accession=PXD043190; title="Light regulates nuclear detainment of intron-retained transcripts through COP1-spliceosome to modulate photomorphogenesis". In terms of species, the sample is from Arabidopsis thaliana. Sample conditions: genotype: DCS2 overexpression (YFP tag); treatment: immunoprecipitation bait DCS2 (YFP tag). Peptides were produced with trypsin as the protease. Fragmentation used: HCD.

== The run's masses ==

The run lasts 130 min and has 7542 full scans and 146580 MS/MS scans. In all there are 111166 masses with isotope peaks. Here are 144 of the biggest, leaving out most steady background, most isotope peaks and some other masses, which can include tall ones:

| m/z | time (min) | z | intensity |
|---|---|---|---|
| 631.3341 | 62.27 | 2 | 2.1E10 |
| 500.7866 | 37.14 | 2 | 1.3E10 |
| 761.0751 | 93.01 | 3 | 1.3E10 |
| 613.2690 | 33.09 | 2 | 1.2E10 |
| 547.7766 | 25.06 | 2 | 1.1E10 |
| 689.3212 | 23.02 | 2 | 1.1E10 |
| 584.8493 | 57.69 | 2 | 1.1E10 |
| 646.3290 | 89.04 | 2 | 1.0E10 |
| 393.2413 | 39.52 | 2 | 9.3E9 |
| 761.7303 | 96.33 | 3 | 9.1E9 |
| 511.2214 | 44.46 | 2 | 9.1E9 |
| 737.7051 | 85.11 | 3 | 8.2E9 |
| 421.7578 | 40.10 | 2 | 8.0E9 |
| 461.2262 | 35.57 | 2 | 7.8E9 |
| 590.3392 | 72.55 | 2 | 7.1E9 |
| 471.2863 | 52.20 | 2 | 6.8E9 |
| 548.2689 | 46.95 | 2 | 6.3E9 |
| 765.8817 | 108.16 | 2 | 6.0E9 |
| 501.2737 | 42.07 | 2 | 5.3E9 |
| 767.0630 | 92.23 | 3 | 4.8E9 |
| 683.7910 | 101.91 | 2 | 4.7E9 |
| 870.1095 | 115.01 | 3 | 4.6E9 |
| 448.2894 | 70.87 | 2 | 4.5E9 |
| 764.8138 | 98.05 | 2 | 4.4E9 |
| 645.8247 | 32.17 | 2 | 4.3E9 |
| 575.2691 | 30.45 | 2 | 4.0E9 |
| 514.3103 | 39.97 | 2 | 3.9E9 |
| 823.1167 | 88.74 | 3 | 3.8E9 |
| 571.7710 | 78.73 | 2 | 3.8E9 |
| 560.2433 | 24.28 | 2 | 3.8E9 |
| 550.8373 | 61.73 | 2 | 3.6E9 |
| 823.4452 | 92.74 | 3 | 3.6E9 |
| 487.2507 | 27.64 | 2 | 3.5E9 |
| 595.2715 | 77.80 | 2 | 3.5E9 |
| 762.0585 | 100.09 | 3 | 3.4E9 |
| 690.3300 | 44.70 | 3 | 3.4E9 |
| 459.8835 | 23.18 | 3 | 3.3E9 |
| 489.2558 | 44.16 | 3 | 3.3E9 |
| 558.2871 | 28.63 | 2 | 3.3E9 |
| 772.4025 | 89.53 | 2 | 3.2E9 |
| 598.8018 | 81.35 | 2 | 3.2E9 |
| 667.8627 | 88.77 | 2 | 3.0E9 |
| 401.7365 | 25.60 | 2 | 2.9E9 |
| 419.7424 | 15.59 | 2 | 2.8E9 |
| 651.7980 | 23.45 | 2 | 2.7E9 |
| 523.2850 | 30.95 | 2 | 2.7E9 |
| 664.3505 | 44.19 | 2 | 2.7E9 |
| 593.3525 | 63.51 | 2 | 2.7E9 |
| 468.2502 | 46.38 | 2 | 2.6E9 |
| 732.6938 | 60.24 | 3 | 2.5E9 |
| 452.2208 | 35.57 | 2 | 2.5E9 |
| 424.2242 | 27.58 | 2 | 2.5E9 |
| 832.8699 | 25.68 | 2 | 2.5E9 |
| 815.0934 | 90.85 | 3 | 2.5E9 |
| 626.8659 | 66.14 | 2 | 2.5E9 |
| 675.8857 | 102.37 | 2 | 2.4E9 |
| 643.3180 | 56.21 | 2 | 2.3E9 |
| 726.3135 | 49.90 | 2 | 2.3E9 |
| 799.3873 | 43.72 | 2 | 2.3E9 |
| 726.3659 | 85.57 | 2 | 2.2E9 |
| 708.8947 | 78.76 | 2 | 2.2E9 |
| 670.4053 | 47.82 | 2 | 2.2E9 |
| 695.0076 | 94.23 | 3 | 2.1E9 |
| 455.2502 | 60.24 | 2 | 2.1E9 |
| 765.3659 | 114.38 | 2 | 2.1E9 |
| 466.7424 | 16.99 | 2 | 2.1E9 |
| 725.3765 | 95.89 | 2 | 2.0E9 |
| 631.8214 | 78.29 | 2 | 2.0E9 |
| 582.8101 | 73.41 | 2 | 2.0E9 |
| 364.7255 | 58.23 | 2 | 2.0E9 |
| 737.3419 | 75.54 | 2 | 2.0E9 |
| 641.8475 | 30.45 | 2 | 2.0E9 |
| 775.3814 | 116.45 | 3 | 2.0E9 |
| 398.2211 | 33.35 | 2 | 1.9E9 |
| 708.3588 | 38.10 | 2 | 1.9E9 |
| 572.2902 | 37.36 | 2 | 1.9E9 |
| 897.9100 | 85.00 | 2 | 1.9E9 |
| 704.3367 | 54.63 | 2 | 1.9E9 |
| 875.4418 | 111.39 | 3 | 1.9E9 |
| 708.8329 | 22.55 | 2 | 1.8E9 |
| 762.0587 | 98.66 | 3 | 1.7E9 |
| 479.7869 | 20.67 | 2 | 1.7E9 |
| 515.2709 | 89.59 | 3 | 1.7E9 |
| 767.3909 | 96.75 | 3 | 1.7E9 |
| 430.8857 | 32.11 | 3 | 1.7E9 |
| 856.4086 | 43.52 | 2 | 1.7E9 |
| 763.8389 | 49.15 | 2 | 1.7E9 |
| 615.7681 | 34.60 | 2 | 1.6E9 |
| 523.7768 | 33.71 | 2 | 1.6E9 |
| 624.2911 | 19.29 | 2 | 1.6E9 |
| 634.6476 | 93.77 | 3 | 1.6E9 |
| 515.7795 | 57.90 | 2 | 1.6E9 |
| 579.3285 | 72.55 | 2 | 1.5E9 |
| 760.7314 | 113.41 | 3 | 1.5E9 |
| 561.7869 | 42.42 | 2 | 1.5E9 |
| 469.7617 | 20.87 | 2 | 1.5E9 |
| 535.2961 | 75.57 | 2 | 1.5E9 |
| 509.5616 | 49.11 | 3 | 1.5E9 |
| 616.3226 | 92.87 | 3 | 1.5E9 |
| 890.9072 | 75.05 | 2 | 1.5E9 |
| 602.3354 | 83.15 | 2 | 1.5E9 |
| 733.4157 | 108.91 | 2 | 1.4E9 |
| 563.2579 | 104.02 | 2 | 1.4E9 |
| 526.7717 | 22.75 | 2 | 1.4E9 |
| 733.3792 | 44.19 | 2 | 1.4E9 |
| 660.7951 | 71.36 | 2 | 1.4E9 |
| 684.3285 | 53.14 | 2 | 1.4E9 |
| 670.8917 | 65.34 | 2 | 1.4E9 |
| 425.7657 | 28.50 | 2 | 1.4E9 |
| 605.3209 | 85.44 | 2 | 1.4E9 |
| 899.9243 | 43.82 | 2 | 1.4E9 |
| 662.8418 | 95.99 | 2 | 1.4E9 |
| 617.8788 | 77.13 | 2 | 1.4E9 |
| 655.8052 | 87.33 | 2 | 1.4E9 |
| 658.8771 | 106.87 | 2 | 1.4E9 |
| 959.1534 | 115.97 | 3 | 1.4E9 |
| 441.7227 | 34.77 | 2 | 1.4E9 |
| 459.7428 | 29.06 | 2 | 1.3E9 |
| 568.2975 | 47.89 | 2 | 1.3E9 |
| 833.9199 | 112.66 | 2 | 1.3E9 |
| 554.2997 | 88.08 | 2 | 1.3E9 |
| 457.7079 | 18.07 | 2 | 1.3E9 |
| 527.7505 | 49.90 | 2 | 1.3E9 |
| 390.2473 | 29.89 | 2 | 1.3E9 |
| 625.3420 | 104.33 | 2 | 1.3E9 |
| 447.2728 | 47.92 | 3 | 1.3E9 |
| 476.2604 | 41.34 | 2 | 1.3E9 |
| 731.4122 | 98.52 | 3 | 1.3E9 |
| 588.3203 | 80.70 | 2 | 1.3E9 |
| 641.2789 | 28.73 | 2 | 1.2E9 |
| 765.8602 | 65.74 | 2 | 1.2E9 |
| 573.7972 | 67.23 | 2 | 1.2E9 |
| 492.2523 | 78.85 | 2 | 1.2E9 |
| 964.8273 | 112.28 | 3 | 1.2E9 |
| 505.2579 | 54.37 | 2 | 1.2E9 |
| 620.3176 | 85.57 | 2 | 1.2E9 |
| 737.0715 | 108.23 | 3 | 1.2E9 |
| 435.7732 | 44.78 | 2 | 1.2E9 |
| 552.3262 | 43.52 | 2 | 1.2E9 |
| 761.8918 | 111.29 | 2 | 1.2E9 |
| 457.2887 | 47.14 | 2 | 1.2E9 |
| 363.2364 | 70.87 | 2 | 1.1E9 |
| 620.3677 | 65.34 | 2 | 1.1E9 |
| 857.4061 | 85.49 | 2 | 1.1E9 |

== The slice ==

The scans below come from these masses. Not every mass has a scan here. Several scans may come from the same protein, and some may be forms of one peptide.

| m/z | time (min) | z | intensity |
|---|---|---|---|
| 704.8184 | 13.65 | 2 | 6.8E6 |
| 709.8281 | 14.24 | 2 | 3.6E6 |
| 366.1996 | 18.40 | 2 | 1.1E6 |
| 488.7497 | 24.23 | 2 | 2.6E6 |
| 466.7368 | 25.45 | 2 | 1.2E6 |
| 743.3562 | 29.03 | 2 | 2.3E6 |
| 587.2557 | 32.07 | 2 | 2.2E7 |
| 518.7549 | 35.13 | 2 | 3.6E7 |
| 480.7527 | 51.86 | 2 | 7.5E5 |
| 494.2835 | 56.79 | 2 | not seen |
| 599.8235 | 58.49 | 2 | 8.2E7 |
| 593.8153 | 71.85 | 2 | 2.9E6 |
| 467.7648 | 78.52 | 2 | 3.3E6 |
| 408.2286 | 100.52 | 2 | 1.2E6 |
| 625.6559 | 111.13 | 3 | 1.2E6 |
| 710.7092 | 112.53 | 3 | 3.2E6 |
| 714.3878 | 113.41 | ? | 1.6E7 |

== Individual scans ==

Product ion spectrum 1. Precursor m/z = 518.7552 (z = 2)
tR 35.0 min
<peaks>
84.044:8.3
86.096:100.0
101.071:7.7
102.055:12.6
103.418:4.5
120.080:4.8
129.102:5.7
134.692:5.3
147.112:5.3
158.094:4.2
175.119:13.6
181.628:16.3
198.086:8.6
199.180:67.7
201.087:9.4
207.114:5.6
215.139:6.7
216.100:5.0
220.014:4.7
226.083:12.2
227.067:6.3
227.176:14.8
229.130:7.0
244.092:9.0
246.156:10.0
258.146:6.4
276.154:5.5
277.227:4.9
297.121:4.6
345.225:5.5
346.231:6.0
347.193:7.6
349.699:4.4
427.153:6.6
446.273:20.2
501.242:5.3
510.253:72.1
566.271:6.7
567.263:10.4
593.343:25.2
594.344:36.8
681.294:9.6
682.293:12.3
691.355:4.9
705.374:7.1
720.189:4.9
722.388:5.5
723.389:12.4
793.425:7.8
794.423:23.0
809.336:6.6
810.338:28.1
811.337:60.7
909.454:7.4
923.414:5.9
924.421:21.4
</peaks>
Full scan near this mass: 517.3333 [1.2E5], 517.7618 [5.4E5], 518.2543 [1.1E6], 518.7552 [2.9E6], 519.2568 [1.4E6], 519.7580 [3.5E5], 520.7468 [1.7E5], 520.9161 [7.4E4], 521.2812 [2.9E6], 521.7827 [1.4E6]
Ions assigned: y1 at 175.119 | y2 at 246.156 | y3 at 345.225 | y4 at 446.273 | y5 at 593.343 | y6 at 722.388 | y7 at 793.425 | b2 at 244.092 | y1-NH3 at 158.094 | y2-NH3 at 229.130 | b2-H2O at 226.083 | b2-NH3 at 227.067 | b3-H2O at 297.121 | b4-NH3 at 427.153 | a1 at 101.071 | a2 at 216.100 | imm E-H2O at 84.044 | imm E at 102.055 | imm F at 120.080
First choice: QDAEFTVAR
Estimated probability: 99%

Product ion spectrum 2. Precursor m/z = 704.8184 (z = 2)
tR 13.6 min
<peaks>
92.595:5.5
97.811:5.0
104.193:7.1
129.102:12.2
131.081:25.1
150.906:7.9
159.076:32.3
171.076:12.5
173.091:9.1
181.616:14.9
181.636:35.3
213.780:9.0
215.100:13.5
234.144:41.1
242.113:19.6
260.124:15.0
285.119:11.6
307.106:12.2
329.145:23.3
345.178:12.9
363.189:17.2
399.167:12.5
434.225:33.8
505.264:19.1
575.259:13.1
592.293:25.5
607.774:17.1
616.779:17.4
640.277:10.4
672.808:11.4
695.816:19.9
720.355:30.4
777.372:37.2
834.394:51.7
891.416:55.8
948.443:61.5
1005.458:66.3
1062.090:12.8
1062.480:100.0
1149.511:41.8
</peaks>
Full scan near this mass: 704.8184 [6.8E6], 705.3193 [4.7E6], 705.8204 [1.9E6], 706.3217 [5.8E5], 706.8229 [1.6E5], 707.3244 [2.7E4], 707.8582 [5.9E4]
Ions assigned: y2 at 234.144 | y3 at 363.189 | y4 at 434.225 | y5 at 505.264 | y6 at 592.293 | y8 at 720.355 | y9 at 777.372 | y10 at 834.394 | y11 at 891.416 | y12 at 948.443 | y13 at 1005.458 | y14 at 1062.480 | y15 at 1149.511 | y15(2+) at 575.259 | b2 at 159.076 | b3 at 260.124 | y1-H2O at 129.102 | y3-H2O at 345.178 | y16-H2O(2+) at 616.779 | b3-H2O at 242.113 | b4-H2O at 329.145 | a2 at 131.081 | p-H2O(2+) at 695.816 | internal-AT at 173.091
First choice: SATSGGGGGGGASAAESK
Estimated probability: 99%

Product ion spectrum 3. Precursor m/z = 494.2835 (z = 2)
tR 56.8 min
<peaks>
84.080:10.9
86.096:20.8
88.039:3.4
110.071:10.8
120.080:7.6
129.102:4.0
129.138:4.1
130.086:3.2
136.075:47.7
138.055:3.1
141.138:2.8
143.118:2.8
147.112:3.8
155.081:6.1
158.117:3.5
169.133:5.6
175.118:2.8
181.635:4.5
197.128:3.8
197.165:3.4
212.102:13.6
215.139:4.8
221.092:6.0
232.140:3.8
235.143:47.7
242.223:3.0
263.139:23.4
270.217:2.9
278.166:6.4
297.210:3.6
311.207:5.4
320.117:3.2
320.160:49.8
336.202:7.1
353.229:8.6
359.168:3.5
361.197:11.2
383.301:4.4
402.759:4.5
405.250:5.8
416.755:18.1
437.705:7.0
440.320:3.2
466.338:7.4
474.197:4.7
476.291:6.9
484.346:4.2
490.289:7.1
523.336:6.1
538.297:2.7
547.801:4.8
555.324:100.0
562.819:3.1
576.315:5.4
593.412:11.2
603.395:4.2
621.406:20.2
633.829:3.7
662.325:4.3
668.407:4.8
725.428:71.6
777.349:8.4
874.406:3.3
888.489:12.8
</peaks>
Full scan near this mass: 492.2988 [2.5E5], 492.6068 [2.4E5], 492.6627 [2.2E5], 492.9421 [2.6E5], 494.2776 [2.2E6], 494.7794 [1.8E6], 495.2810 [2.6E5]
Ions assigned: y5 at 555.324 | y5(2+) at 278.166 | y6 at 668.407 | y7 at 725.428 | y8 at 888.489 | b2 at 263.139 | b3 at 320.160 | y1-H2O at 88.039 | y5-NH3 at 538.297 | a2 at 235.143 | internal-PV-CO at 169.133 | internal-PV at 197.128 | internal-YG at 221.092 | internal-PVR at 353.229 | imm L/I at 86.096 | imm Y at 136.075
First choice: VYGLPVRPS
Estimated probability: 95%

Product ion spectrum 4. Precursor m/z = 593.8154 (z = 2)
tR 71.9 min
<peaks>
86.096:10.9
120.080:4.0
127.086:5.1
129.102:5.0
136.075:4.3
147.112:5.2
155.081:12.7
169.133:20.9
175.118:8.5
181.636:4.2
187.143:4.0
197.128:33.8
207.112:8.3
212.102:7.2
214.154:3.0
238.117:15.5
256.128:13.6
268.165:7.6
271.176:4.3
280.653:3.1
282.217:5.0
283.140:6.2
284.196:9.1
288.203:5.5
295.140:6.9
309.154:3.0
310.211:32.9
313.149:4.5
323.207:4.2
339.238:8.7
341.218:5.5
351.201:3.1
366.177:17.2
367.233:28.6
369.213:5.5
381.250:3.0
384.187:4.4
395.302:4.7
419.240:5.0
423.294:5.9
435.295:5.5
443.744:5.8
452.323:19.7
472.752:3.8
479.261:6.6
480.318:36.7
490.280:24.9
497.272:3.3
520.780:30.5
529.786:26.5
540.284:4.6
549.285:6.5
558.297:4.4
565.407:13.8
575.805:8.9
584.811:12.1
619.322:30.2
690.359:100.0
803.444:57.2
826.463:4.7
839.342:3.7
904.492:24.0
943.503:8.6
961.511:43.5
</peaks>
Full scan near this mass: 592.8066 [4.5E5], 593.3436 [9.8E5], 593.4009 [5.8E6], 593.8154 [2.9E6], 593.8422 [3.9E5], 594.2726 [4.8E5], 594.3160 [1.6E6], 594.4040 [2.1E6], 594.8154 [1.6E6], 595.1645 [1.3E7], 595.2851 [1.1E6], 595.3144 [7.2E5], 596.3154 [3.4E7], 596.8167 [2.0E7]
Ions assigned: y1 at 175.118 | y2 at 288.203 | y3 at 419.240 | y4 at 490.280 | y5 at 619.322 | y6 at 690.359 | y7 at 803.444 | y8 at 904.492 | y9 at 961.511 | y10(2+) at 529.786 | y11(2+) at 558.297 | b4 at 283.140 | b5 at 384.187 | b6 at 497.272 | y2-NH3 at 271.176 | y8-H2O(2+) at 443.744 | y9-H2O at 943.503 | y10-H2O(2+) at 520.780 | b5-H2O at 366.177 | b6-H2O at 479.261 | p-H2O(2+) at 584.811 | internal-GP-CO at 127.086 | internal-GP at 155.081 | internal-GPG at 212.102 | internal-PGT-H2O at 238.117 | internal-PGT at 256.128 | internal-GPGT at 313.149 | internal-PGTI at 369.213 | imm L/I at 86.096
First choice: AGPGTIAEAMIR
Estimated probability: 99%

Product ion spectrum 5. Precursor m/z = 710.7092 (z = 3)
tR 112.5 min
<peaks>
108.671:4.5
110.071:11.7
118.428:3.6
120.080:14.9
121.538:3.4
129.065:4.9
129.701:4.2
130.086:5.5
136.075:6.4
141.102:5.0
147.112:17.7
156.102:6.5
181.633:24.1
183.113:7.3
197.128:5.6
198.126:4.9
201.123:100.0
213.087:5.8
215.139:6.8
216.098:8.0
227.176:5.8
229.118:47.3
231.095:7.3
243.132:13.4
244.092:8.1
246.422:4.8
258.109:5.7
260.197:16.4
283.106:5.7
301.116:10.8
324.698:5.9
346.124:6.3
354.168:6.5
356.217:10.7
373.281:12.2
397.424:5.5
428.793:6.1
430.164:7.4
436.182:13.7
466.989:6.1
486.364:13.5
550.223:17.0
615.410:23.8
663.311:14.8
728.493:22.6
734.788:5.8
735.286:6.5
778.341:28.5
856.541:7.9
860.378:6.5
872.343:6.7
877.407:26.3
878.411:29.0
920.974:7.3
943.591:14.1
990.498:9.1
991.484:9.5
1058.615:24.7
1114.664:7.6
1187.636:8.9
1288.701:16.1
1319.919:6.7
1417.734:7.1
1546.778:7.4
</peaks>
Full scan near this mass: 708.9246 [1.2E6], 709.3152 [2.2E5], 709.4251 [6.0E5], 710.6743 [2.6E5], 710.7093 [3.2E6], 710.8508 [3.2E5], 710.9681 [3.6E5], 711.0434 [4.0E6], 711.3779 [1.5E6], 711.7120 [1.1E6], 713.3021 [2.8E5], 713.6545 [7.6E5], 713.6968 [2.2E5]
Ions assigned: y1 at 147.112 | y2 at 260.197 | y3 at 373.281 | y4 at 486.364 | y5 at 615.410 | y6 at 728.493 | y7 at 856.541 | y8 at 943.591 | y9 at 1058.615 | y10 at 1187.636 | y11 at 1288.701 | y12 at 1417.734 | b2 at 229.118 | y1-NH3 at 130.086 | a2 at 201.123 | internal-GA at 129.065 | internal-ET-H2O at 213.087 | internal-IE-CO at 215.139 | internal-SQ at 216.098 | internal-IL at 227.176 | internal-ET at 231.095 | internal-IE at 243.132 | internal-GAE at 258.109 | internal-TED at 346.124 | internal-IEL at 356.217
First choice: DILGSVGAETEDSQIELLLK
Estimated probability: 99%

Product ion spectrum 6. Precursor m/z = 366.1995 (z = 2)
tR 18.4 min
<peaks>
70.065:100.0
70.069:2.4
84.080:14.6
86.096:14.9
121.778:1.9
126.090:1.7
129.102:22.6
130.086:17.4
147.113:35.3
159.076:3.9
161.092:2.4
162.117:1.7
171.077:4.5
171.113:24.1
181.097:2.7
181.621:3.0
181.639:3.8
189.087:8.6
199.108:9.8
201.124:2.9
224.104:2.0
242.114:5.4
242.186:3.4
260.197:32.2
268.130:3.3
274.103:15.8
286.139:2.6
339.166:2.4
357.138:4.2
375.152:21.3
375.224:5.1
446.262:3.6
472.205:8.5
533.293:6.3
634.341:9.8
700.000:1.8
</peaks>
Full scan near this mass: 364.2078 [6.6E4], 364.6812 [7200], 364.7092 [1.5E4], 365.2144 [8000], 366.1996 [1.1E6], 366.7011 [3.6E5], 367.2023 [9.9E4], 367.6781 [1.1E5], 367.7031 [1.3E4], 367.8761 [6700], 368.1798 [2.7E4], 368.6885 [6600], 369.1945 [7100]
Ions assigned: y1 at 147.113 | y2 at 260.197 | y3 at 375.224 | y4 at 446.262 | y5 at 533.293 | y6 at 634.341 | b2 at 199.108 | b3 at 286.139 | b5 at 472.205 | y1-H2O at 129.102 | y1-NH3 at 130.086 | y2-H2O at 242.186 | b2-H2O at 181.097 | b3-H2O at 268.130 | b4-H2O at 339.166 | a2 at 171.113 | internal-SA at 159.076 | internal-TS-CO at 161.092 | internal-TS-H2O at 171.077 | internal-TS at 189.087 | internal-SAD at 274.103 | internal-TSAD at 375.152 | imm P at 70.065 | imm K-NH3 at 84.080 | imm L/I at 86.096
First choice: PTSADIK
Estimated probability: 99%

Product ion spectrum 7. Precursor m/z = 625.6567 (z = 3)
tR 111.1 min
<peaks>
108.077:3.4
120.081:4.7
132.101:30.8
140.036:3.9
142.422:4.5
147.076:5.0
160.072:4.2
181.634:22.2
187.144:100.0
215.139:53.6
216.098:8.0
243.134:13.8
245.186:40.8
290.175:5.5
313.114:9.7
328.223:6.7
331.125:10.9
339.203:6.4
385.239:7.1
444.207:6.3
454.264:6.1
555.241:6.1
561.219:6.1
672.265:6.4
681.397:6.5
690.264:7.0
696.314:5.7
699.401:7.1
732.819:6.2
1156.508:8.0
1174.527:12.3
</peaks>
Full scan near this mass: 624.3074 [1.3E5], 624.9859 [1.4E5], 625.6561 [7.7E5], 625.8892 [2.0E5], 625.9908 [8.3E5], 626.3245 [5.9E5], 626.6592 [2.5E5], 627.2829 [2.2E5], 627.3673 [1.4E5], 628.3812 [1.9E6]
Ions assigned: y1 at 132.101 | y2 at 245.186 | b2 at 215.139 | b3 at 328.223 | b4 at 385.239 | b8 at 699.401 | b5-H2O at 454.264 | b8-H2O at 681.397 | a2 at 187.144 | internal-SQ at 216.098 | internal-IE at 243.134 | internal-DSQ-H2O at 313.114 | internal-DSQ at 331.125 | internal-DSQI at 444.207
First choice: TILGSVGAETEDSQIELL
Estimated probability: 90%

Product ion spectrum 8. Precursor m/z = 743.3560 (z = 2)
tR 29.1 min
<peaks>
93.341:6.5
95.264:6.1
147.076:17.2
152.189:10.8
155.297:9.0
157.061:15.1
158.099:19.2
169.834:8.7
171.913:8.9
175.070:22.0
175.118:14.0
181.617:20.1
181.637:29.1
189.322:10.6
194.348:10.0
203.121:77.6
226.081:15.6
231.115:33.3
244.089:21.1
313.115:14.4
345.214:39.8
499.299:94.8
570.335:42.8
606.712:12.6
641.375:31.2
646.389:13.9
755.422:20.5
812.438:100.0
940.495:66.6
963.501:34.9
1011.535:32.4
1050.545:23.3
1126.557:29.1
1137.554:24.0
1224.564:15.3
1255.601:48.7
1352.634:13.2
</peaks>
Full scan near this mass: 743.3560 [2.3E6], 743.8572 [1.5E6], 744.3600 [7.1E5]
Ions assigned: y1 at 175.118 | y4 at 499.299 | y5 at 570.335 | y6 at 641.375 | y7 at 755.422 | y8 at 812.438 | y9 at 940.495 | y10 at 1011.535 | y11 at 1126.557 | y12 at 1255.601 | b2 at 231.115 | a2 at 203.121
First choice: MVEDAQGNAAPVQR
Estimated probability: 99%

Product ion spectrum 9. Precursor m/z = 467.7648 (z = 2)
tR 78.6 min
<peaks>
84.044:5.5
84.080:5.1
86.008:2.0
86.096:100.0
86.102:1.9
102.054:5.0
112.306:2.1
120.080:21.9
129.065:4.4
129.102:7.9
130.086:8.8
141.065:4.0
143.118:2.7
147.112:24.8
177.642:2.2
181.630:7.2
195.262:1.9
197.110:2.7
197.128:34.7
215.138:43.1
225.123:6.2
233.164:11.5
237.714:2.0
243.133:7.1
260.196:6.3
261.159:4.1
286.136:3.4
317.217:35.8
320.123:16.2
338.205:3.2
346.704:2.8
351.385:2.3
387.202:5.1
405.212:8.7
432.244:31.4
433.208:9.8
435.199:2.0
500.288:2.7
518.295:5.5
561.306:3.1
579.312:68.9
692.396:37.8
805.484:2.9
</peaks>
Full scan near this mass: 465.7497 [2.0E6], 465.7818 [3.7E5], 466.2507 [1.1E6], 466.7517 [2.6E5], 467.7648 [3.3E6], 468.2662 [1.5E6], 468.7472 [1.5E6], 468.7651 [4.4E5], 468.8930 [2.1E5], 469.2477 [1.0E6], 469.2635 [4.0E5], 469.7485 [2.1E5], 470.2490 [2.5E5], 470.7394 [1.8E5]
Ions assigned: y1 at 147.112 | y2 at 260.196 | y3 at 317.217 | y4 at 432.244 | y5 at 579.312 | y6 at 692.396 | y6(2+) at 346.704 | y7 at 805.484 | b2 at 243.133 | y1-H2O at 129.102 | y1-NH3 at 130.086 | y5-H2O at 561.306 | b2-H2O at 225.123 | b3-H2O at 338.205 | a1 at 102.054 | a2 at 215.138 | internal-LF-CO at 233.164 | internal-LF at 261.159 | internal-FDG at 320.123 | internal-LFDG at 433.208 | imm E-H2O at 84.044 | imm K-NH3 at 84.080 | imm L/I at 86.096 | imm F at 120.080
First choice: ELLFDGIK
Estimated probability: 99%

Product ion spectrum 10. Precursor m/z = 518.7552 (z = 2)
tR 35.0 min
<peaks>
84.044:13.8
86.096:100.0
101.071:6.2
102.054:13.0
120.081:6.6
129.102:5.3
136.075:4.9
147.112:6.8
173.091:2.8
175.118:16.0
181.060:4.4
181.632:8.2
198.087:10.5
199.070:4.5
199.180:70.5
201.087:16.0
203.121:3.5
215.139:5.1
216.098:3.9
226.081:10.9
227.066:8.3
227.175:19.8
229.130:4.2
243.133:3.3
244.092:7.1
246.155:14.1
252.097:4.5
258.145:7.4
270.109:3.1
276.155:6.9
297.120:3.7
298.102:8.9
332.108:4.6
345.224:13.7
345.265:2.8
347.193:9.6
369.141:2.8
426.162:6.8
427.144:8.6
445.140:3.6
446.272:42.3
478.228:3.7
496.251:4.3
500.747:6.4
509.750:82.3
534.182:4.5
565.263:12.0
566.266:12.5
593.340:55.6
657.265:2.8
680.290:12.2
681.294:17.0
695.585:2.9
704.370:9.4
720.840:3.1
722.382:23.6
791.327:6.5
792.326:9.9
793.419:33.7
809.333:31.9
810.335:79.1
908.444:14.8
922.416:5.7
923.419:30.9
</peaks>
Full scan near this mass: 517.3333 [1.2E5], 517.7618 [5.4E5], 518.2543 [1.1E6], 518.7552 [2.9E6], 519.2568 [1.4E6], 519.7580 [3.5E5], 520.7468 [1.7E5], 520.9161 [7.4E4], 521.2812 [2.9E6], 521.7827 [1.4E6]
The same precursor as scan 1 and at about the same time. Recurring here: that scan's b2, y1, y2, y3, y4, y5, y6 and y7.
Ions assigned: y1 at 175.118 | y2 at 246.155 | y3 at 345.224 | y4 at 446.272 | y5 at 593.340 | y6 at 722.382 | y7 at 793.419 | y8 at 908.444 | b2 at 244.092 | y2-NH3 at 229.130 | y6-H2O at 704.370 | b2-H2O at 226.081 | b2-NH3 at 227.066 | b3-H2O at 297.120 | b3-NH3 at 298.102 | b4-H2O at 426.162 | b4-NH3 at 427.144 | a1 at 101.071 | a2 at 216.098 | p-H2O(2+) at 509.750 | imm E-H2O at 84.044 | imm E at 102.054 | imm F at 120.081
First choice: QDAEFTVAR
Estimated probability: 99%
Another precursor seems to contribute: LLEDSMAEK [z=2] - y1 at 147.112 | b2 at 227.175 | y2 at 276.155 | y3 at 347.193 | y5 at 565.263 | y6 at 680.290 | y7 at 809.333 | y8 at 922.416

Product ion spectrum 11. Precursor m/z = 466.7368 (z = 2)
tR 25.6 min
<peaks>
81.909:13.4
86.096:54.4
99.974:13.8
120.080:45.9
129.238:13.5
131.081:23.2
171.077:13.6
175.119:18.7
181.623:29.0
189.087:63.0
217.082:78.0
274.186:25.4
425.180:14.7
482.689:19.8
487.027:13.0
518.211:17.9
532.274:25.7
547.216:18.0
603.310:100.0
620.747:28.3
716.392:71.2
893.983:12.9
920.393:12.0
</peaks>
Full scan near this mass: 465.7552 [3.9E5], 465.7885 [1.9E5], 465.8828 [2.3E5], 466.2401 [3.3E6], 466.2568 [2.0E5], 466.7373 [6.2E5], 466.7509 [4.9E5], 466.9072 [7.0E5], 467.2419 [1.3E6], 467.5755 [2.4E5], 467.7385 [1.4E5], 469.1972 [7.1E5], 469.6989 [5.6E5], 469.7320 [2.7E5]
Ions assigned: y1 at 175.119 | y2 at 274.186 | y4 at 532.274 | y5 at 603.310 | y6 at 716.392 | b2 at 217.082 | a2 at 189.087 | imm L/I at 86.096
First choice: SEIAEEVR
Estimated probability: 98%

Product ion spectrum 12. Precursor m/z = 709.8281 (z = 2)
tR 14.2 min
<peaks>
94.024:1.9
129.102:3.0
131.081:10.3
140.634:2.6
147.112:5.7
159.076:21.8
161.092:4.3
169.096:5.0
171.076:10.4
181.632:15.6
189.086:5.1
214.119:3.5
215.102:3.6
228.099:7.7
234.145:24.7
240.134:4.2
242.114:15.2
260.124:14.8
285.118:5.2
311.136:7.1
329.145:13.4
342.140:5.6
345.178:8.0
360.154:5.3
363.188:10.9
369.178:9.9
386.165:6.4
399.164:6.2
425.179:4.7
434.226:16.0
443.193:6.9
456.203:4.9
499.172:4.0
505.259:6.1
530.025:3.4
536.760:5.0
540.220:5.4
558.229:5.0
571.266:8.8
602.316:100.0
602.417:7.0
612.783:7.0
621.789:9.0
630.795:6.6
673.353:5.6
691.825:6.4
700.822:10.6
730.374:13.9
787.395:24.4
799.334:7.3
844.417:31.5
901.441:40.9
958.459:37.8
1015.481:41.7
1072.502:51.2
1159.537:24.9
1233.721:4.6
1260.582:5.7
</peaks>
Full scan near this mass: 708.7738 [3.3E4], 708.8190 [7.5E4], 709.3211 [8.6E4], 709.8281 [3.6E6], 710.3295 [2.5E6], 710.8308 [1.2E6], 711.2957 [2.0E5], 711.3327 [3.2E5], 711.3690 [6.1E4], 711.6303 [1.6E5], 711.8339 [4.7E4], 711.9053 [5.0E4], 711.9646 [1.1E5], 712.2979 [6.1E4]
Ions assigned: y1 at 147.112 | y2 at 234.145 | y3 at 363.188 | y4 at 434.226 | y5 at 505.259 | y6 at 602.316 | y7 at 673.353 | y8 at 730.374 | y9 at 787.395 | y10 at 844.417 | y11 at 901.441 | y12 at 958.459 | y13 at 1015.481 | y14 at 1072.502 | y14(2+) at 536.760 | y15 at 1159.537 | y16 at 1260.582 | y16(2+) at 630.795 | b2 at 159.076 | b3 at 260.124 | y1-H2O at 129.102 | y3-H2O at 345.178 | y15-H2O(2+) at 571.266 | y16-H2O(2+) at 621.789 | b3-H2O at 242.114 | b4-H2O at 329.145 | b5-H2O at 386.165 | b6-H2O at 443.193 | b12-H2O at 799.334 | a2 at 131.081 | p-H2O(2+) at 700.822 | internal-TS-CO at 161.092 | internal-AP at 169.096 | internal-TS-H2O at 171.076 | internal-TS at 189.086 | internal-APA at 240.134 | internal-PAAE at 369.178
First choice: SATSGGGGGGGAPAAESK
Estimated probability: 99%

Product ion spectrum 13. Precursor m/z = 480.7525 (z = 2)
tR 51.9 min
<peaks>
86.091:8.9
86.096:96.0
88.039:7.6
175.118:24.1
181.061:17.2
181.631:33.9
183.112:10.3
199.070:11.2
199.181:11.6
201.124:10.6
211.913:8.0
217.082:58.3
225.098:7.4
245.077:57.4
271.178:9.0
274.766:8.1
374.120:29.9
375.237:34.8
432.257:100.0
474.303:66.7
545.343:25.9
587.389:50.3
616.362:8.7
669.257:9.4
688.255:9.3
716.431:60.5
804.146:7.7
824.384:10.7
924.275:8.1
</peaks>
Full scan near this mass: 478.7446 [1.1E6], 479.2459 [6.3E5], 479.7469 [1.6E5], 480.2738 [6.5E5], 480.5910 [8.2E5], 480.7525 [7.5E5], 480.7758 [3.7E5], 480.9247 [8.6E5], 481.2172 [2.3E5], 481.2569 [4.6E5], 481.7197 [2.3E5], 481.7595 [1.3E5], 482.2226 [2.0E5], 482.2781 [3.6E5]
Ions assigned: y1 at 175.118 | y3 at 375.237 | y4 at 474.303 | y5 at 587.389 | y6 at 716.431 | b2 at 245.077 | b3 at 374.120 | y2-NH3 at 271.178 | a1 at 88.039 | a2 at 217.082 | internal-SL-H2O at 183.112 | internal-SL at 201.124 | imm L/I at 86.096
First choice: DEEIVSLR
Estimated probability: 99%

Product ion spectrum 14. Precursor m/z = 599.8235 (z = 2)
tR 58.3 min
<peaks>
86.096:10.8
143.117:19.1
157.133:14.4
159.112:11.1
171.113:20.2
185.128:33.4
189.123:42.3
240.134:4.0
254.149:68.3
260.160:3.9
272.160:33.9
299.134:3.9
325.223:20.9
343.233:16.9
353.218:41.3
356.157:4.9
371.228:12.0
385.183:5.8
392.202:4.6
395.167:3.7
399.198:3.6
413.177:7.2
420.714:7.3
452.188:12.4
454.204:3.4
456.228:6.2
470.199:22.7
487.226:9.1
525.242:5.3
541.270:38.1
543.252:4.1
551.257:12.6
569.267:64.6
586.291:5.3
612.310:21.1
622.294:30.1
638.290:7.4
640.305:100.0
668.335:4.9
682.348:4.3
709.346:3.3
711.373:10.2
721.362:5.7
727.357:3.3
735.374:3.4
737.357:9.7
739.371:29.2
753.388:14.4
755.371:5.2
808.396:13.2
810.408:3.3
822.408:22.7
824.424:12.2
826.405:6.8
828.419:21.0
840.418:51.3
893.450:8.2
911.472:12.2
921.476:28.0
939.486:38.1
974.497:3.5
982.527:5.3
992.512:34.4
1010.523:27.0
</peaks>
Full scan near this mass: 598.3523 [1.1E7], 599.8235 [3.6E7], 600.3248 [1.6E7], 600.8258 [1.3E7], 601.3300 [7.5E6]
Ions assigned: y2 at 189.123 | y3 at 260.160 | y11 at 828.419 | b2 at 185.128 | b3 at 272.160 | b4 at 371.228 | b11 at 840.418 | b12 at 939.486 | b13 at 1010.523 | y2-H2O at 171.113 | y11-H2O at 810.408 | b3-H2O at 254.149 | b4-H2O at 353.218 | b11-H2O at 822.408 | b12-H2O at 921.476 | b13-H2O at 992.512 | a2 at 157.133 | a4 at 343.233 | a13 at 982.527 | internal-PSGG at 299.134 | internal-PSGGG at 356.157 | internal-PSGGGG at 413.177 | imm L/I at 86.096
First choice: LASVPSGGGGGVAVA
Estimated probability: 90%

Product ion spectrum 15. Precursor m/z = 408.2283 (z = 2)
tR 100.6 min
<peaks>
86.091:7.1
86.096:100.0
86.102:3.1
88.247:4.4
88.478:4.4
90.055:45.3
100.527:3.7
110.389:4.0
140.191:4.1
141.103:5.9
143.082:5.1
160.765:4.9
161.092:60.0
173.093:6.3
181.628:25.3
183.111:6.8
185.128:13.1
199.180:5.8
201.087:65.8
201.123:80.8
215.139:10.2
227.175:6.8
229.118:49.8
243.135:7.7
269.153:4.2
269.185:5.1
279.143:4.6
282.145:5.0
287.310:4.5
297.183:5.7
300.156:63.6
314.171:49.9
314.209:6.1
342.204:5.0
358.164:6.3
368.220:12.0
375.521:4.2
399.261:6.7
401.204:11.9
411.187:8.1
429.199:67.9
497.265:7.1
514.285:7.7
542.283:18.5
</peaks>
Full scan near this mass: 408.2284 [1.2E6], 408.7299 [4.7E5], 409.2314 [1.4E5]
Ions assigned: y1 at 90.055 | y2 at 161.092 | b2 at 229.118 | b3 at 300.156 | b4 at 429.199 | b5 at 542.283 | y2-H2O at 143.082 | b3-H2O at 282.145 | b4-H2O at 411.187 | a2 at 201.123 | a4 at 401.204 | a5 at 514.285 | internal-AE-CO at 173.093 | internal-LA at 185.128 | internal-LI-CO at 199.180 | internal-AE at 201.087 | internal-EL-CO at 215.139 | internal-LI at 227.175 | internal-EL at 243.135 | internal-LAE at 314.171 | imm L/I at 86.096
First choice: DLAELIAA
Estimated probability: 99%

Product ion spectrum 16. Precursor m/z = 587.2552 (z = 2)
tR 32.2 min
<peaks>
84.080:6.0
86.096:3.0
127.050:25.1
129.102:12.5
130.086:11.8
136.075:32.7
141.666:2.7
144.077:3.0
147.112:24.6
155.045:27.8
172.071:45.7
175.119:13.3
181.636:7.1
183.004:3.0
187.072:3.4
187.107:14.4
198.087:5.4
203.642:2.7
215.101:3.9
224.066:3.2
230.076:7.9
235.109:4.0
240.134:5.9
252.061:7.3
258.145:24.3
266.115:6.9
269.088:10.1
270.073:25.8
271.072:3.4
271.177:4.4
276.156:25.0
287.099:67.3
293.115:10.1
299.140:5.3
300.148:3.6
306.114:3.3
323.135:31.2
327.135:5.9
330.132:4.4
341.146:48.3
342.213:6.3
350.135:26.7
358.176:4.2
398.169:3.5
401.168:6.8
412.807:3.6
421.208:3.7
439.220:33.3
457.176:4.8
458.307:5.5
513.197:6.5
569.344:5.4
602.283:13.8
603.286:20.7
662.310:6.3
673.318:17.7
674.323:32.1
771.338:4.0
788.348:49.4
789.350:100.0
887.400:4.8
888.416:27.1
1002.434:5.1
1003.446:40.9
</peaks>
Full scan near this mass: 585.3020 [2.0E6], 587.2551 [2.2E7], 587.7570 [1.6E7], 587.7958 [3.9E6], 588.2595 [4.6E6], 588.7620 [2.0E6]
Ions assigned: none
First choice: unknown

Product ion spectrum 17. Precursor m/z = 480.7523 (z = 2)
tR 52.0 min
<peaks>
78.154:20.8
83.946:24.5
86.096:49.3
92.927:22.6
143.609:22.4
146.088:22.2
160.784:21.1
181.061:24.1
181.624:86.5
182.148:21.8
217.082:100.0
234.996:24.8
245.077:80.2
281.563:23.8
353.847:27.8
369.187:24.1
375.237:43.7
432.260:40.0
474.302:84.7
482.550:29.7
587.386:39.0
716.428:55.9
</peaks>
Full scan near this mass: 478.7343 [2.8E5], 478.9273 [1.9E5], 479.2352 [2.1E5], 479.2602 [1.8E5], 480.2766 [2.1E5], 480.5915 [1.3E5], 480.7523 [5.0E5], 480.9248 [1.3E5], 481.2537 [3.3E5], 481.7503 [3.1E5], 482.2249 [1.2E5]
Same precursor as scan 13 and at about the same time. Recurring here: scan 13's b2, y3, y4, y5 and y6.
Ions assigned: y3 at 375.237 | y4 at 474.302 | y5 at 587.386 | y6 at 716.428 | b2 at 245.077 | a2 at 217.082 | imm L/I at 86.096
First choice: DEEIVSLR
Estimated probability: 99%

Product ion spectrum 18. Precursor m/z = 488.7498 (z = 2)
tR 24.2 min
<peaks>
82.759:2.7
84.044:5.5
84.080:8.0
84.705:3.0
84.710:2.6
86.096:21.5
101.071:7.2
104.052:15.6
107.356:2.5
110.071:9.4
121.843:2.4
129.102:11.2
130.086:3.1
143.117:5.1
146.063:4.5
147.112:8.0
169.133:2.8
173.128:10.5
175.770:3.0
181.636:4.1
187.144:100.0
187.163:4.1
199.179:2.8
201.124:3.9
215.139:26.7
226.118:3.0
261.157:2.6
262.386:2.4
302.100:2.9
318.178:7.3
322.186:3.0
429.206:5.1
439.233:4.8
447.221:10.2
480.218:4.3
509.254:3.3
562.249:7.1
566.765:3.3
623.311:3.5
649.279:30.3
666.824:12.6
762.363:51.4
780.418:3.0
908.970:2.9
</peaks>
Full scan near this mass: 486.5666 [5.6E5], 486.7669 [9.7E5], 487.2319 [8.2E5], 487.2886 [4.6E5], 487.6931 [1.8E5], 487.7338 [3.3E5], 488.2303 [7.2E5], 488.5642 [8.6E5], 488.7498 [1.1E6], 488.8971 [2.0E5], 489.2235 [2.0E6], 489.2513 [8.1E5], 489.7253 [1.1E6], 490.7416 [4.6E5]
Ions assigned: y1 at 147.112 | y2 at 261.157 | y3 at 318.178 | y4 at 447.221 | y5 at 562.249 | y6 at 649.279 | y7 at 762.363 | b2 at 215.139 | y1-H2O at 129.102 | y1-NH3 at 130.086 | y4-H2O at 429.206 | a2 at 187.144 | internal-LS-CO at 173.128 | internal-LS at 201.124 | internal-DEG at 302.100 | imm E-H2O at 84.044 | imm K-NH3 at 84.080 | imm L/I at 86.096
First choice: TLLSDEGNK
Estimated probability: 99%

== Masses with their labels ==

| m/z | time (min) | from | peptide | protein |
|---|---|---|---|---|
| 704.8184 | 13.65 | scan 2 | SATSGGGGGGGASAAESK | RPP2B |
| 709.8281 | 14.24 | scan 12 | SATSGGGGGGGAPAAESK | a variant or close relative of RPP2B |
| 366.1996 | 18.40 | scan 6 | PTSADIK | RPP2B |
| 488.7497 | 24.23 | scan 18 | TLLSDEGNK | PRXQ |
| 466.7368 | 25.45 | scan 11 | SEIAEEVR | FOLD2 |
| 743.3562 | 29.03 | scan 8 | MVEDAQGNAAPVQR | PAA2 |
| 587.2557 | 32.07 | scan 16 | not assigned | - |
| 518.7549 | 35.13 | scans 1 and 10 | QDAEFTVAR | PAA2 |
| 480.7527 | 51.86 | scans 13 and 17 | DEEIVSLR | SCD2 |
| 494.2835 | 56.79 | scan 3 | VYGLPVRPS | MGD1 |
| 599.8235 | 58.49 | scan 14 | LASVPSGGGGGVAVA | RPP2B (or a close relative) |
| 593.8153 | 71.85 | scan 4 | AGPGTIAEAMIR | MGD1 |
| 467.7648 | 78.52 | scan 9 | ELLFDGIK | PAA2 |
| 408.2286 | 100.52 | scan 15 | DLAELIAA | RPP2B (or a close relative) |
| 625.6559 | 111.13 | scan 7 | TILGSVGAETEDSQIELL | RPP2B |
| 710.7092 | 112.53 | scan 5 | DILGSVGAETEDSQIELLLK | a variant or close relative of RPP2B |
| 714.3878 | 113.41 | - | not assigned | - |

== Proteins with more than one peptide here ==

- Scans 1, 8, 9 and 10: 3 peptides of Copper-transporting ATPase PAA2, chloroplastic (PAA2, B9DFX7). These scans cover residues 234-241, 428-441 and 693-701 of its 883 residues.
- Scans 2, 5, 6, 7, 12, 14 and 15: 7 peptides of Large ribosomal subunit protein P2y (RPP2B, Q9SLF7) or of its close relatives.
- Scans 3 and 4: 2 peptides of Monogalactosyldiacylglycerol synthase 1, chloroplastic (MGD1, O81770). These scans cover residues 318-326 and 431-442 of its 533 residues.